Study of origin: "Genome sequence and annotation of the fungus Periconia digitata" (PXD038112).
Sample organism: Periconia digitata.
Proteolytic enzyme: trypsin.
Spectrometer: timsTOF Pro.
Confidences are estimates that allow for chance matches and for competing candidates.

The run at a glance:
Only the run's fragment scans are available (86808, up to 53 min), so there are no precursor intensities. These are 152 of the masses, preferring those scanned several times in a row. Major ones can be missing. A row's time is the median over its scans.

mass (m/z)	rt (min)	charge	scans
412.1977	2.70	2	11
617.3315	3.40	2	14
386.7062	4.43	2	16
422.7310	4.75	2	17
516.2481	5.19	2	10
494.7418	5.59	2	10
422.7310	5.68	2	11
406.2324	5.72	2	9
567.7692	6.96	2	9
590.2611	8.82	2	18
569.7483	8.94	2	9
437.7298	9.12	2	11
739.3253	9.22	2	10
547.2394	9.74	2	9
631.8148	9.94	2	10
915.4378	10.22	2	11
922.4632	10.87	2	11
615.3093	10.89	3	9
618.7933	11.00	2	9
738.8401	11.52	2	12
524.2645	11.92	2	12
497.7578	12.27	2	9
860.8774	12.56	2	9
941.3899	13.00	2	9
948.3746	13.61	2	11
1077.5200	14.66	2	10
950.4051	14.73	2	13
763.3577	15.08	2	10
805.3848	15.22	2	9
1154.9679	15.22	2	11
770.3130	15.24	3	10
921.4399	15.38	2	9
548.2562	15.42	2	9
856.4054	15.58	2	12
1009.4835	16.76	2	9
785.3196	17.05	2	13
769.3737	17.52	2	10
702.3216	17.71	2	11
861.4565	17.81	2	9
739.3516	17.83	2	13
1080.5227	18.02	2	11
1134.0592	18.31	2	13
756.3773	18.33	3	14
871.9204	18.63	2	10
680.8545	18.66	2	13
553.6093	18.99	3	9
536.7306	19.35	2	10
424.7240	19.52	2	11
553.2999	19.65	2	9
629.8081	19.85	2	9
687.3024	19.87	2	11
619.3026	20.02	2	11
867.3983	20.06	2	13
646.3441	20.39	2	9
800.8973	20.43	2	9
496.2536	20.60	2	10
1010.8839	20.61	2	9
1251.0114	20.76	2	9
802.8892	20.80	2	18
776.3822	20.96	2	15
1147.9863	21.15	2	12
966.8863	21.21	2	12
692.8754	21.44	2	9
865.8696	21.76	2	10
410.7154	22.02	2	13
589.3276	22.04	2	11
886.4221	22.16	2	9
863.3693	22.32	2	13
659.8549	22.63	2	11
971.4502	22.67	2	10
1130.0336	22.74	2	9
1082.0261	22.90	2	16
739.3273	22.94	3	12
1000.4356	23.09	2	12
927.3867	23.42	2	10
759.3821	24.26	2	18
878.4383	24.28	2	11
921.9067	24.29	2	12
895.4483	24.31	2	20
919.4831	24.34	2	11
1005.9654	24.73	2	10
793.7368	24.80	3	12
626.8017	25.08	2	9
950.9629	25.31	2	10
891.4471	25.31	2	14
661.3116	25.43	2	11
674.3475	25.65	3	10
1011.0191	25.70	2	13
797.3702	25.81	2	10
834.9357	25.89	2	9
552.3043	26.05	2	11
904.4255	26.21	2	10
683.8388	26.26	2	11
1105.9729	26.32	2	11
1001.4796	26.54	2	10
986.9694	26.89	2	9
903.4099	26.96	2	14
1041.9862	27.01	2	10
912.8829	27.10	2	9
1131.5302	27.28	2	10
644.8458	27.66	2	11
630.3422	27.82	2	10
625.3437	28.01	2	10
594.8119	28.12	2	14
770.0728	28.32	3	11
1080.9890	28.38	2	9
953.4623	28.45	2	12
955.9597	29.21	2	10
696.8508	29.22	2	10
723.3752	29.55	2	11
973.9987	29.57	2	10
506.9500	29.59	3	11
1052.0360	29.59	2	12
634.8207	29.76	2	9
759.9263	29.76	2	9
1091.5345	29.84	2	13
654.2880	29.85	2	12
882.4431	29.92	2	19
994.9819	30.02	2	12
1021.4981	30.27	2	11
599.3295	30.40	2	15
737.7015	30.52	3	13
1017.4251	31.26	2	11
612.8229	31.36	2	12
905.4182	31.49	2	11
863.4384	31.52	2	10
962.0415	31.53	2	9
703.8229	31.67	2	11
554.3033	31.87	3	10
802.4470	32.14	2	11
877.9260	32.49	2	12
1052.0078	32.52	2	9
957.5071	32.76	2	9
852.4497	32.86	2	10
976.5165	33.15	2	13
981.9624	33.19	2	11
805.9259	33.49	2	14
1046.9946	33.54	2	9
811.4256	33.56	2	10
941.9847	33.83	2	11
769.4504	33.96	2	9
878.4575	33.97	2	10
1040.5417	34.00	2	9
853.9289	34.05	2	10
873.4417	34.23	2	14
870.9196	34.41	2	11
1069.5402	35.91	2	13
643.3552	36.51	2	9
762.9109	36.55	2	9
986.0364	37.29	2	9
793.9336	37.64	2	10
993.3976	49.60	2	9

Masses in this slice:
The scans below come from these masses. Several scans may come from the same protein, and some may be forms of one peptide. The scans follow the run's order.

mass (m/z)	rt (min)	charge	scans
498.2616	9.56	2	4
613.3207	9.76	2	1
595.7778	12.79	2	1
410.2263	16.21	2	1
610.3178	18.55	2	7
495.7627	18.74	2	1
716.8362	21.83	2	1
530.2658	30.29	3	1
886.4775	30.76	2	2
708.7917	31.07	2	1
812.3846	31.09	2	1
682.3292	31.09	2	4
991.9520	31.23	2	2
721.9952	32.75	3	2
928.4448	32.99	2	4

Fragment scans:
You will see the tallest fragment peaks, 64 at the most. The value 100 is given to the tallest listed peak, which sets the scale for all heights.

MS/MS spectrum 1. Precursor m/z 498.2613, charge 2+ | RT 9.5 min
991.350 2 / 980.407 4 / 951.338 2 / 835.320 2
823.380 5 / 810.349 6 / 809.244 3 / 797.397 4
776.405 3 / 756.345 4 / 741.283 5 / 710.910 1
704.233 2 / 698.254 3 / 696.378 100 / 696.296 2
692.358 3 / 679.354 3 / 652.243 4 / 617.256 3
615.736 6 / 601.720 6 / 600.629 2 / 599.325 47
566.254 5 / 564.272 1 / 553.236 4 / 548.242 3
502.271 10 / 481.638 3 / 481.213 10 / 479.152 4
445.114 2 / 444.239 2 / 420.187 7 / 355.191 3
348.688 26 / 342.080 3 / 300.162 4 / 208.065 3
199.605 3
Best candidate: EGIPPAQQR
Probability: 0.85
Other candidates: none found
Protein: Ubiquitin-like domain-containing protein (PDIGIT_LOCUS8418, A0A9W4UJC6)
Peak labels:
  502.271 y_4
  599.325 y_5
  300.162 y_5^2
  696.378 y_6
  348.688 y_6^2
  679.354 y_6-17

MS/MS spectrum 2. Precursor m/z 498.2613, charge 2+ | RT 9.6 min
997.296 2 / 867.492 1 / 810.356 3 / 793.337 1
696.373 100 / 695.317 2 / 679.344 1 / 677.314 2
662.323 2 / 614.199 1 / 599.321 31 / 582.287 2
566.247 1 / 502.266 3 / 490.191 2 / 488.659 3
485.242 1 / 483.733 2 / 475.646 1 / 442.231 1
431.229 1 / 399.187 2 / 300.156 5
Same precursor as scan 1 and at about the same time. Shared peaks include scan 1's y_4, y_5 and y_6.
Best candidate: EGIPPAQQR
Probability: 0.99
Other candidates: none found
Protein: Ubiquitin-like domain-containing protein (PDIGIT_LOCUS8418, A0A9W4UJC6)
Peak labels:
  431.229 y_3
  502.266 y_4
  599.321 y_5
  696.373 y_6
  300.156 b_3
  485.242 y_4-17
  582.287 y_5-17
  679.344 y_6-17

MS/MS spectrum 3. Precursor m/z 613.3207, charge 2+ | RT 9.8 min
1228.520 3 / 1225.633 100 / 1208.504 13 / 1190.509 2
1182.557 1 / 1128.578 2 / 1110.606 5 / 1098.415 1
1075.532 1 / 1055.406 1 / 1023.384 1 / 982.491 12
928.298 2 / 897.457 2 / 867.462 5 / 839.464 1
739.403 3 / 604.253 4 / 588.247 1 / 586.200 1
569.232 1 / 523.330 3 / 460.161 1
Best candidate: GRPLVSEQDKP
Probability: 0.99
Other candidates: none found
Protein: Importin N-terminal domain-containing protein (PDIGIT_LOCUS789, A0A9W4U3N3)
Peak labels:
  523.330 b_5
  739.403 b_7
  867.462 b_8
  982.491 b_9
  897.457 y_8-18
  839.464 a_8

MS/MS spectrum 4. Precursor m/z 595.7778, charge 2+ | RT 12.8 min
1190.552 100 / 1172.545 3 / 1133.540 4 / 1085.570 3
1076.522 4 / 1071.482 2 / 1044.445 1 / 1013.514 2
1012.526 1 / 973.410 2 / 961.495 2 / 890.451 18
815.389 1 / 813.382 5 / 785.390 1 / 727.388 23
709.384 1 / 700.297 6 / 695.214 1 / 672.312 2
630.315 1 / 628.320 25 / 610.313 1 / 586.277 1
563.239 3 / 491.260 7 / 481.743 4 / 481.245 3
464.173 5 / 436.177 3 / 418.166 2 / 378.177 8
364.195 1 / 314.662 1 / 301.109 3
Best candidate: GGDAYVHLC(cam)AK
Probability: 0.99
Other candidates: none found
Protein: Importin N-terminal domain-containing protein (PDIGIT_LOCUS789, A0A9W4U3N3)
Peak labels:
  378.177 y_3
  491.260 y_4
  628.320 y_5
  314.662 y_5^2
  727.388 y_6
  364.195 y_6^2
  890.451 y_7
  961.495 y_8
  481.245 y_8^2
  1076.522 y_9
  1133.540 y_10
  301.109 b_4
  464.173 b_5
  563.239 b_6
  700.297 b_7
  813.382 b_8
  973.410 b_9
  1044.445 b_10
  436.177 a_5
  785.390 a_8
  1190.552 p

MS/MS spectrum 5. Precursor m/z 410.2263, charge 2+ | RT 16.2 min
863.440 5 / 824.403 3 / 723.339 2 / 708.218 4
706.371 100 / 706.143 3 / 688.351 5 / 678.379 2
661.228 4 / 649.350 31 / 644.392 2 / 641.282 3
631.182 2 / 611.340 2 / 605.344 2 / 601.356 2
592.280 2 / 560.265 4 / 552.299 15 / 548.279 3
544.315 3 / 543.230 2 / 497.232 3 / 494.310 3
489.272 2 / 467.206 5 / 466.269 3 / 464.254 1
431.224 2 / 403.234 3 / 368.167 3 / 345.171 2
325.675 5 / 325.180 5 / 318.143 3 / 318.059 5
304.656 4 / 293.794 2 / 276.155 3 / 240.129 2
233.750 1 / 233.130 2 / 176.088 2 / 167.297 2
Best candidate: LGPYLEK
Probability: 0.95
Other candidates: none found
Protein: Importin N-terminal domain-containing protein (PDIGIT_LOCUS789, A0A9W4U3N3)
Peak labels:
  276.155 y_2
  552.299 y_4
  649.350 y_5
  325.180 y_5^2
  706.371 y_6
  431.224 b_4
  544.315 b_5
  688.351 y_6-18
  345.171 y_6-17^2
  403.234 a_4
  318.143 internal GPY

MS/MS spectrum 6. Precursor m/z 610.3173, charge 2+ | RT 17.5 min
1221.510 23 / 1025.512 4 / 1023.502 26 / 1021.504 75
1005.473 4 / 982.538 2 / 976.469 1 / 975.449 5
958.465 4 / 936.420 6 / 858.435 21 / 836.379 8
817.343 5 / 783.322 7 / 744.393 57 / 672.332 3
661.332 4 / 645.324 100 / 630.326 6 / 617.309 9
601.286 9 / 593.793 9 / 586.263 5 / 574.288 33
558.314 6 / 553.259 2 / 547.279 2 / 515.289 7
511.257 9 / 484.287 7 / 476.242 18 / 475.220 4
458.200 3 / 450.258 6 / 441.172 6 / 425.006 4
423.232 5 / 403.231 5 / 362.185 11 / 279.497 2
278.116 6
Best candidate: VVYNVAVNDAR
Probability: 0.99
Other candidates: none found
Protein: Importin N-terminal domain-containing protein (PDIGIT_LOCUS789, A0A9W4U3N3)
Peak labels:
  475.220 y_4
  574.288 y_5
  645.324 y_6
  744.393 y_7
  858.435 y_8
  1021.504 y_9
  511.257 y_9^2
  476.242 b_4
  458.200 y_4-17

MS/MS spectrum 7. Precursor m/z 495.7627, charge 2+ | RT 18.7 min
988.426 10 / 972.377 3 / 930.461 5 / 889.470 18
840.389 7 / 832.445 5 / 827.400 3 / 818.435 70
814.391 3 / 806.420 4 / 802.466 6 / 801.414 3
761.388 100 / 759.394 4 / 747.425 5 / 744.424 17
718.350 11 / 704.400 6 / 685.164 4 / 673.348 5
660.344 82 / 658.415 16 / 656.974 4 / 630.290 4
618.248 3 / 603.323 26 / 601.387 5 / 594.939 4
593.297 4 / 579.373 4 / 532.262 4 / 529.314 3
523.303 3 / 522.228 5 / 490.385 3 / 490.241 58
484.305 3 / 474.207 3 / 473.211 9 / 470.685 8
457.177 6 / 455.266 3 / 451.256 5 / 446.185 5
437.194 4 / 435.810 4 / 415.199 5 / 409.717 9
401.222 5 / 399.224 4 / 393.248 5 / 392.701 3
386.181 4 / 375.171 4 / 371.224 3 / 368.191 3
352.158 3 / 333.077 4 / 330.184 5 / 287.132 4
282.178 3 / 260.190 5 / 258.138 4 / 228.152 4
Best candidate: TAC(cam)GDLIIK
Probability: 0.99
Other candidates: none found
Protein: Importin N-terminal domain-containing protein (PDIGIT_LOCUS789, A0A9W4U3N3)
Peak labels:
  601.387 y_5
  818.435 y_7
  409.717 y_7^2
  889.470 y_8
  618.248 b_6
  801.414 y_7-17

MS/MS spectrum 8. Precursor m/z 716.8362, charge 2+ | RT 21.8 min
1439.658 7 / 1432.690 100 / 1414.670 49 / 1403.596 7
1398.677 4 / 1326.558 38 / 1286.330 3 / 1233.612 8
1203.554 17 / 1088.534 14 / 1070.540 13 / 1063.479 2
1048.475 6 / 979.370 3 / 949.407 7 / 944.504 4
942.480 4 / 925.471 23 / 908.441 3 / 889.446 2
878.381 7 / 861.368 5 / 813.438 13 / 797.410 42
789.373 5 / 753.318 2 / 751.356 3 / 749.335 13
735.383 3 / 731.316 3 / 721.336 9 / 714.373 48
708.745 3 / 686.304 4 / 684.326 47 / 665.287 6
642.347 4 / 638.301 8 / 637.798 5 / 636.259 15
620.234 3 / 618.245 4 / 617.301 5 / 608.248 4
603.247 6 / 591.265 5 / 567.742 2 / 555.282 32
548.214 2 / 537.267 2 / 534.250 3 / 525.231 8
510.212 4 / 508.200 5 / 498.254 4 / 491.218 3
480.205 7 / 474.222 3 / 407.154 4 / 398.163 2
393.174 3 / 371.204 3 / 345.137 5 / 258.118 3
Best candidate: SAADYQLEGGATLH
Probability: 0.99
Other candidates: none found
Protein: Ubiquitin-like domain-containing protein (PDIGIT_LOCUS8418, A0A9W4UJC6)
Peak labels:
  555.282 y_6
  684.326 y_7
  797.410 y_8
  925.471 y_9
  1088.534 y_10
  1203.554 y_11
  637.798 y_12^2
  345.137 b_4
  508.200 b_5
  636.259 b_6
  749.335 b_7
  878.381 b_8
  537.267 y_6-18
  908.441 y_9-17
  618.245 b_6-18
  861.368 b_8-17
  480.205 a_5
  407.154 internal DYQ
  534.250 internal YQLE

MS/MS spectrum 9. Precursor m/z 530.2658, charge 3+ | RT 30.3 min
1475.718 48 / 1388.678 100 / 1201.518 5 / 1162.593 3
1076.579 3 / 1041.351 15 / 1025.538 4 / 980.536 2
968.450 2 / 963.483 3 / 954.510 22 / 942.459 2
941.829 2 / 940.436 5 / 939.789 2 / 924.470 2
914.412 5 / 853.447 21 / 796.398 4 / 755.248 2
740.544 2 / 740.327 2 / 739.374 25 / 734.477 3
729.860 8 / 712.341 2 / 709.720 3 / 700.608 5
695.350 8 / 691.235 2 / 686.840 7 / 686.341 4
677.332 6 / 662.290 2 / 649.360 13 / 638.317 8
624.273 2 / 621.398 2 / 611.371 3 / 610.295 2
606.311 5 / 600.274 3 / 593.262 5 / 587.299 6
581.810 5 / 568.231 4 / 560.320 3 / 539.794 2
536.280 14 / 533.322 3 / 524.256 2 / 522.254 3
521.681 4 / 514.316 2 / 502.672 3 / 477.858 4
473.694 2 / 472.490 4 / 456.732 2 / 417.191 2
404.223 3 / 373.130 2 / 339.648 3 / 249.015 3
Best candidate: ISPEHATGFIDFVR
Probability: 0.99
Other candidates: none found
Protein: Importin N-terminal domain-containing protein (PDIGIT_LOCUS789, A0A9W4U3N3)
Peak labels:
  536.280 y_4
  649.360 y_5
  853.447 y_7
  954.510 y_8
  1025.538 y_9
  1162.593 y_10
  581.810 y_10^2
  1388.678 y_12
  1475.718 y_13
  940.436 b_9
  404.223 y_3-17
  686.341 y_12-17^2
  729.860 y_13-17^2
  593.262 internal PEHATG

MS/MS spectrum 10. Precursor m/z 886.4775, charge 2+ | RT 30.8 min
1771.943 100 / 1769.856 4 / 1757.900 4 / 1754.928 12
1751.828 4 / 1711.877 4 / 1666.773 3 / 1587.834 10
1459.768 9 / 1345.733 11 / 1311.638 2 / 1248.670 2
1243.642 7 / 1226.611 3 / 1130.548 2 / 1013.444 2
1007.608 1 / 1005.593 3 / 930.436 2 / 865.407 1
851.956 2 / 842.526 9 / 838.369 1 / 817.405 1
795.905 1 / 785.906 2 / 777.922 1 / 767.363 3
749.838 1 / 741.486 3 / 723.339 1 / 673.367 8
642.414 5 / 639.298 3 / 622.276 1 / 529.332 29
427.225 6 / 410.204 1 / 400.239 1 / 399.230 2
Best candidate: ALQNPDQYTVIPATIK
Probability: 0.99
Other candidates: none found
Protein: Importin N-terminal domain-containing protein (PDIGIT_LOCUS789, A0A9W4U3N3)
Peak labels:
  529.332 y_5
  642.414 y_6
  741.486 y_7
  842.526 y_8
  1005.593 y_9
  1248.670 y_11
  1345.733 y_12
  673.367 y_12^2
  1459.768 y_13
  1587.834 y_14
  427.225 b_4
  639.298 b_6
  767.363 b_7
  930.436 b_8
  1130.548 b_10
  1243.642 b_11
  785.906 y_14-17^2
  410.204 b_4-17
  622.276 b_6-17
  1013.444 b_9-18
  1226.611 b_11-17
  399.230 a_4
  1771.943 p

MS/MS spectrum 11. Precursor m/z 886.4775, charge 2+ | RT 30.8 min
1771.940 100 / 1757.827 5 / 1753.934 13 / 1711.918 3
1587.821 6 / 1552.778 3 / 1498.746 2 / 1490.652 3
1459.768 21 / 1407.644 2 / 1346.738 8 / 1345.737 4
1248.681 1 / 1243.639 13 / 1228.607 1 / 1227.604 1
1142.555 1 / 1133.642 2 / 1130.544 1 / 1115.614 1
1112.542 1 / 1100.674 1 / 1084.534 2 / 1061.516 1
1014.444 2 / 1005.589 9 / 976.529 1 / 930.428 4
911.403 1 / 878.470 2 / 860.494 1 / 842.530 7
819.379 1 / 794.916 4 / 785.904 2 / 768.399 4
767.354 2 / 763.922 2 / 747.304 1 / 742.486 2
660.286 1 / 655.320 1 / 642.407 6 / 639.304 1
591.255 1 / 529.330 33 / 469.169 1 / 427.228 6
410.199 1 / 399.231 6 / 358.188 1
The same precursor as scan 10 and at about the same time. Shared peaks include that scan's y_5, y_6, y_8, y_9, y_11, y_12, y_13 and y_14.
Best candidate: ALQNPDQYTVIPATIK
Probability: 0.99
Other candidates: none found
Protein: Importin N-terminal domain-containing protein (PDIGIT_LOCUS789, A0A9W4U3N3)
Peak labels:
  529.330 y_5
  642.407 y_6
  842.530 y_8
  1005.589 y_9
  1133.642 y_10
  1248.681 y_11
  1345.737 y_12
  1459.768 y_13
  1587.821 y_14
  427.228 b_4
  639.304 b_6
  767.354 b_7
  930.428 b_8
  1130.544 b_10
  1243.639 b_11
  785.904 y_14-17^2
  410.199 b_4-17
  1014.444 b_9-17
  1112.542 b_10-18
  399.231 a_4
  1771.940 p

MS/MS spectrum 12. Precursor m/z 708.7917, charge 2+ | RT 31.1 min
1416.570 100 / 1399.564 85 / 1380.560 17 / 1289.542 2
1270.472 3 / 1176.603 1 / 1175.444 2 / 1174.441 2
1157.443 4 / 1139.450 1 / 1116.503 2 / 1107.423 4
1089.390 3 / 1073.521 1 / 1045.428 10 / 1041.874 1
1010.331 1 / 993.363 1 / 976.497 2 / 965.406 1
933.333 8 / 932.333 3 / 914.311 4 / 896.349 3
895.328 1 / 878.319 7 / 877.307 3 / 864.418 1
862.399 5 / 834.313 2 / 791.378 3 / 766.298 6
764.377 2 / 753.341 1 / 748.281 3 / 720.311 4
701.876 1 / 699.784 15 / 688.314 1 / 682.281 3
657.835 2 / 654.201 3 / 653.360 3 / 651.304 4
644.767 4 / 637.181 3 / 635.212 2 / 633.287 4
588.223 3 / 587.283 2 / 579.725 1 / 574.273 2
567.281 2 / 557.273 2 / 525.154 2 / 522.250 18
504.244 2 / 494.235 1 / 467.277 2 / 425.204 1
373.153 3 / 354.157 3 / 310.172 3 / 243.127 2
Best candidate: EIELDIEPDYK with an iron(III) ion in place of three protons (+52.911 Da); the site is not settled
Probability: 0.90
Other candidates: none found
Protein: Ubiquitin-like domain-containing protein (PDIGIT_LOCUS8418, A0A9W4UJC6)
Peak labels:
  310.172 y_2
  425.204 y_3
  522.250 y_4
  651.304 y_5
  764.377 y_6
  932.333 y_7
  1174.441 y_9
  766.298 b_6
  895.328 b_7
  1107.423 b_9
  1270.472 b_10
  504.244 y_4-18
  633.287 y_5-18
  914.311 y_7-18
  1157.443 y_9-17
  748.281 b_6-18
  877.307 b_7-18
  1089.390 b_9-18
  699.784 p-18^2
  1416.570 p
  1175.444 y_9 iso1

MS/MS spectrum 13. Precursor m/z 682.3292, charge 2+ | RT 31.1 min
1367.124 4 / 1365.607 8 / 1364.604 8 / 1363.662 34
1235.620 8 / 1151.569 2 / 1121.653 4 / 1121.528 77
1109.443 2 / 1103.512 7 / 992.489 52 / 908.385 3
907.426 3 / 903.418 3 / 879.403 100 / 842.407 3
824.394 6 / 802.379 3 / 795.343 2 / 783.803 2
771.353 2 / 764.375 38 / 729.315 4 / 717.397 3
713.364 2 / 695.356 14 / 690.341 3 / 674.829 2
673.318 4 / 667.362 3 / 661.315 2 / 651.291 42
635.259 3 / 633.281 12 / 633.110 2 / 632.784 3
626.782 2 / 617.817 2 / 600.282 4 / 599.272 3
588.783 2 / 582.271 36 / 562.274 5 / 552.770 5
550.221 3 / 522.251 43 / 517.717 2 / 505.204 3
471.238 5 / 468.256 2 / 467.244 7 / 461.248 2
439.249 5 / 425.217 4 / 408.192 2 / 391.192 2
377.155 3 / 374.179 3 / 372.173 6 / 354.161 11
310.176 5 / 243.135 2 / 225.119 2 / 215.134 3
Relative to scan 12, this peptide measures about 52.92 Da lighter. Shared peaks include that scan's y_2, y_4, y_5 and y_6. Shifted by that mass: that scan's b_6 to 713.364, b_7 to 842.407, y_7 to 879.403, y_9 to 1121.528.
Best candidate: EIELDIEPDYK
Probability: 0.99
Other candidates: none found
Protein: Ubiquitin-like domain-containing protein (PDIGIT_LOCUS8418, A0A9W4UJC6)
Peak labels:
  310.176 y_2
  522.251 y_4
  651.291 y_5
  764.375 y_6
  879.403 y_7
  992.489 y_8
  1121.528 y_9
  243.135 b_2
  372.173 b_3
  600.282 b_5
  713.364 b_6
  842.407 b_7
  633.281 y_5-18
  374.179 y_6-17^2
  1103.512 y_9-18
  225.119 b_2-18
  354.161 b_3-18
  467.244 b_4-18
  582.271 b_5-18
  695.356 b_6-18
  824.394 b_7-18
  215.134 a_2
  673.318 p-18^2
  471.238 internal IELD

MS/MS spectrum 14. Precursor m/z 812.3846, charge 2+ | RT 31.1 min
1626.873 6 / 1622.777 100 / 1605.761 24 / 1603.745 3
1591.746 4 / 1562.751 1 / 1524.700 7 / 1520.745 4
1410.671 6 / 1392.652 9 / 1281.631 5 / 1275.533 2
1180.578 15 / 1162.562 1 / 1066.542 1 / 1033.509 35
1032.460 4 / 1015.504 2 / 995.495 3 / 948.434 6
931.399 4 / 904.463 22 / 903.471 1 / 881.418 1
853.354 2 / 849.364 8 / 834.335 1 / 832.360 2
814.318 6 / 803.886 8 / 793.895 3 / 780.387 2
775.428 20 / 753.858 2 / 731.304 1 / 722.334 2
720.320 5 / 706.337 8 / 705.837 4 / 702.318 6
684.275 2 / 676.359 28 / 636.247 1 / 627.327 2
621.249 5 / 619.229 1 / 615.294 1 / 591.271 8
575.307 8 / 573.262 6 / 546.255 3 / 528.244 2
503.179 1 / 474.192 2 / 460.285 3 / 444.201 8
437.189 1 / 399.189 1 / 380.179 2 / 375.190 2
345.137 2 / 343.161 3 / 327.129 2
Best candidate: VNETFEEVTDTIAR
Probability: 0.99
Other candidates: none found
Protein: Importin N-terminal domain-containing protein (PDIGIT_LOCUS789, A0A9W4U3N3)
Peak labels:
  460.285 y_4
  575.307 y_5
  676.359 y_6
  775.428 y_7
  904.463 y_8
  1033.509 y_9
  1180.578 y_10
  1281.631 y_11
  1410.671 y_12
  705.837 y_12^2
  1524.700 y_13
  343.161 b_3
  444.201 b_4
  591.271 b_5
  720.320 b_6
  849.364 b_7
  948.434 b_8
  1015.504 y_9-18
  1162.562 y_10-18
  1392.652 y_12-18
  753.858 y_13-18^2
  573.262 b_5-18
  702.318 b_6-18
  931.399 b_8-17
  1032.460 b_9-17
  803.886 p-17^2
  327.129 internal NET-18
  345.137 internal NET

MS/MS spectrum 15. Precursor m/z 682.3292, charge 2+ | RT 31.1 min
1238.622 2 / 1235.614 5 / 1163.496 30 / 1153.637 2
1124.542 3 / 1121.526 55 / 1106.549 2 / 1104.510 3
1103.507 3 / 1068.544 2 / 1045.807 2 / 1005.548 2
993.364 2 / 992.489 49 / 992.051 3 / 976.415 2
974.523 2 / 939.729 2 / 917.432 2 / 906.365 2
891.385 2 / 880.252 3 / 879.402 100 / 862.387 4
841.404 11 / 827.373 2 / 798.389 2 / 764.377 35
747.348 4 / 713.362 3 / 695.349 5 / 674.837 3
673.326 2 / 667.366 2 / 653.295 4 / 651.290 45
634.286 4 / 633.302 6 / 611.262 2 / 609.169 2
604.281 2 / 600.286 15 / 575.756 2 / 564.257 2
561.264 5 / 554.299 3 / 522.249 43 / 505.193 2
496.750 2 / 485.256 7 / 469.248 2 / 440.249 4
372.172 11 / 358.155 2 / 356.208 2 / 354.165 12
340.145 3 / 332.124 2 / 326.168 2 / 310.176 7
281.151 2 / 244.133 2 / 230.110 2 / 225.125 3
The same precursor as scan 13 and at about the same time. Shared peaks include scan 13's b_6, y_2, y_4, y_5, y_6, y_7, y_8 and y_9.
Best candidate: EIELDIEPDYK
Probability: 0.99
Other candidates: none found
Protein: Ubiquitin-like domain-containing protein (PDIGIT_LOCUS8418, A0A9W4UJC6)
Peak labels:
  310.176 y_2
  522.249 y_4
  651.290 y_5
  764.377 y_6
  879.402 y_7
  992.489 y_8
  496.750 y_8^2
  1121.526 y_9
  561.264 y_9^2
  372.172 b_3
  485.256 b_4
  600.286 b_5
  713.362 b_6
  747.348 y_6-17
  862.387 y_7-17
  1103.507 y_9-18
  1104.510 y_9-17
  225.125 b_2-18
  354.165 b_3-18
  695.349 b_6-18
  673.326 p-18^2
  340.145 internal ELD-18
  358.155 internal ELD

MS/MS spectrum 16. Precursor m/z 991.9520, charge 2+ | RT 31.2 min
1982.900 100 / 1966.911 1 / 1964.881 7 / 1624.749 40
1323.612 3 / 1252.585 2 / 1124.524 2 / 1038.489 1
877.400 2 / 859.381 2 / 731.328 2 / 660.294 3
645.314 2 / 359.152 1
Best candidate: GTAEPGFAQSTYQYFTSK
Probability: 0.90
Other candidates: none found
Protein: G-protein coupled receptors family 2 profile 2 domain-containing protein (PDIGIT_LOCUS13517, A0A9W4XW57)
Peak labels:
  645.314 y_5
  1124.524 y_9
  1252.585 y_10
  1323.612 y_11
  1624.749 y_14
  877.400 y_15^2
  359.152 b_4
  660.294 b_7
  731.328 b_8
  859.381 b_9
  1982.900 p

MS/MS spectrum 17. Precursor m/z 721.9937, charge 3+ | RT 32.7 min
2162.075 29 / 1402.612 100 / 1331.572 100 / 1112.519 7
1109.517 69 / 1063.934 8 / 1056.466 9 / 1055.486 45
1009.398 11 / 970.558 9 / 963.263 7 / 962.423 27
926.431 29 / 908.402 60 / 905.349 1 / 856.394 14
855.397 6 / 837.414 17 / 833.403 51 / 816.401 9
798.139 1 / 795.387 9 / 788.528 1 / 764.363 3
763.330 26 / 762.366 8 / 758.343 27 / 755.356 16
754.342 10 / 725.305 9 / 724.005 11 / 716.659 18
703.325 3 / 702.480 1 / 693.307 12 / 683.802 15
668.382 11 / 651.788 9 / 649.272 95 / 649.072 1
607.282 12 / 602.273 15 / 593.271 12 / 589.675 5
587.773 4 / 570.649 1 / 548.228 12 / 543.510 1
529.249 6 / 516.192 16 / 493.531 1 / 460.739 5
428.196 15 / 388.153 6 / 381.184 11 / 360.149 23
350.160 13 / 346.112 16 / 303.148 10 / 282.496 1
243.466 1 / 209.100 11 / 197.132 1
Best candidate: AHATPEFTAEFEALTDEER
Probability: 0.99
Other candidates: none found
Protein: Importin N-terminal domain-containing protein (PDIGIT_LOCUS789, A0A9W4U3N3)
Peak labels:
  548.228 y_4
  649.272 y_5
  762.366 y_6
  833.403 y_7
  962.423 y_8
  1109.517 y_9
  209.100 b_2
  381.184 b_4
  607.282 b_6
  754.342 b_7
  855.397 b_8
  428.196 b_8^2
  926.431 b_9
  1055.486 b_10
  1331.572 b_12
  1402.612 b_13
  758.343 b_14^2

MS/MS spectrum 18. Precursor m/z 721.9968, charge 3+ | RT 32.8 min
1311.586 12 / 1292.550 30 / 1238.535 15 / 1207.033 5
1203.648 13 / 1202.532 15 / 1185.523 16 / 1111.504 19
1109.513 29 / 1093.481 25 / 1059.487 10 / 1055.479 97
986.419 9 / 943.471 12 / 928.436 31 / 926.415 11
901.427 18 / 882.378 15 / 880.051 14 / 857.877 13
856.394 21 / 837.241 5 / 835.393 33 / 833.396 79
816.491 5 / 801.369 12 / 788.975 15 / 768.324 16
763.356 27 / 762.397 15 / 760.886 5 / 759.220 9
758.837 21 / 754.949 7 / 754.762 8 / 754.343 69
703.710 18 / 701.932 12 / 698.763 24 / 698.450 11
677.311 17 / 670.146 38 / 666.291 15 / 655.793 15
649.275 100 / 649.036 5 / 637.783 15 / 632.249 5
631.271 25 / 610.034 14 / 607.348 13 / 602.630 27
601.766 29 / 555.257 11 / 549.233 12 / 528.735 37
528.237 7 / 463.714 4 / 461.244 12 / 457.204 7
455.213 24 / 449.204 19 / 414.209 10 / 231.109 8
Same precursor as scan 17 and at about the same time. Shared peaks include that scan's b_7, b_9, b_10, y_5, y_7 and y_9.
Best candidate: AHATPEFTAEFEALTDEER
Probability: 0.90
Other candidates: none found
Protein: Importin N-terminal domain-containing protein (PDIGIT_LOCUS789, A0A9W4U3N3)
Peak labels:
  649.275 y_5
  833.396 y_7
  1109.513 y_9
  555.257 y_9^2
  1238.535 y_10
  754.343 b_7
  926.415 b_9
  463.714 b_9^2
  1055.479 b_10
  528.237 b_10^2
  1202.532 b_11
  601.766 b_11^2
  666.291 b_12^2
  631.271 y_5-18
  632.249 y_5-17
  1292.550 y_11-17
  986.419 b_18-18^2

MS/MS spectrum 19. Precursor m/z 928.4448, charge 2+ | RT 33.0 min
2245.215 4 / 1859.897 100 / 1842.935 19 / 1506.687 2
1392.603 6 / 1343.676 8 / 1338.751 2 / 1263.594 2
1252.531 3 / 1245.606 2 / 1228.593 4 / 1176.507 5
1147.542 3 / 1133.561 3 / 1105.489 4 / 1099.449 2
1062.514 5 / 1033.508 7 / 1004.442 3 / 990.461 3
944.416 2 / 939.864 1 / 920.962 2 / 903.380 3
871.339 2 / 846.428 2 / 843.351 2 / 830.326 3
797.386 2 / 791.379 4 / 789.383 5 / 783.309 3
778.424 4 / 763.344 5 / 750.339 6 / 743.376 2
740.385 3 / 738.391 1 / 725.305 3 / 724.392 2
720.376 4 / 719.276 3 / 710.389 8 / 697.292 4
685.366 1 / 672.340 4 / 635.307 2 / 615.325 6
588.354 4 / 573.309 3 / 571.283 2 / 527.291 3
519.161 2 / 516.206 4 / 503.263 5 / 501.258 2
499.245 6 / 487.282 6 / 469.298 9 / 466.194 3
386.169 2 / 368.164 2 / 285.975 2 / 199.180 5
Best candidate: no reliable match

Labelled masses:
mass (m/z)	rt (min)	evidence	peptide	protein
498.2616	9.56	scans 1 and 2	EGIPPAQQR	Ubiquitin-like domain-containing protein (A0A9W4UJC6)
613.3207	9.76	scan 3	GRPLVSEQDKP	Importin N-terminal domain-containing protein (A0A9W4U3N3)
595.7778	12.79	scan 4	GGDAYVHLC(cam)AK	Importin N-terminal domain-containing protein (A0A9W4U3N3)
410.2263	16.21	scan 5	LGPYLEK	Importin N-terminal domain-containing protein (A0A9W4U3N3)
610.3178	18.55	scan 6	VVYNVAVNDAR	Importin N-terminal domain-containing protein (A0A9W4U3N3)
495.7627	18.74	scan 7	TAC(cam)GDLIIK	Importin N-terminal domain-containing protein (A0A9W4U3N3)
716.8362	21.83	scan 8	SAADYQLEGGATLH	Ubiquitin-like domain-containing protein (A0A9W4UJC6)
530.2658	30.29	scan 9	ISPEHATGFIDFVR	Importin N-terminal domain-containing protein (A0A9W4U3N3)
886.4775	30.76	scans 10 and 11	ALQNPDQYTVIPATIK	Importin N-terminal domain-containing protein (A0A9W4U3N3)
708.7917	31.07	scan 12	EIELDIEPDYK plus an iron(III) ion in place of three protons (+52.911 Da), site not determined	Ubiquitin-like domain-containing protein (A0A9W4UJC6)
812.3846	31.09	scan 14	VNETFEEVTDTIAR	Importin N-terminal domain-containing protein (A0A9W4U3N3)
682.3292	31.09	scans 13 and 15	EIELDIEPDYK	Ubiquitin-like domain-containing protein (A0A9W4UJC6)
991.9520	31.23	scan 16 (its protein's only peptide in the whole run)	GTAEPGFAQSTYQYFTSK	G-protein coupled receptors family 2 profile 2 domain-containing protein (A0A9W4XW57) (rests on one peptide)
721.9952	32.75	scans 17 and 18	AHATPEFTAEFEALTDEER	Importin N-terminal domain-containing protein (A0A9W4U3N3)
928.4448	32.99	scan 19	unknown	-

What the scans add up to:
- Scans 1, 2, 8, 12, 13 and 15: 3 peptides of Ubiquitin-like domain-containing protein (PDIGIT_LOCUS8418, A0A9W4UJC6). These scans cover residues 12-22, 34-42 and 55-68 of its 82 residues.
- Scans 3, 4, 5, 6, 7, 9, 10, 11, 14, 17 and 18: 9 peptides of Importin N-terminal domain-containing protein (PDIGIT_LOCUS789, A0A9W4U3N3). These scans cover residues 78-88, 176-186, 409-417, 468-481, 627-640, 642-652, 785-791, 903-918 and 1004-1022 of its 1030 residues.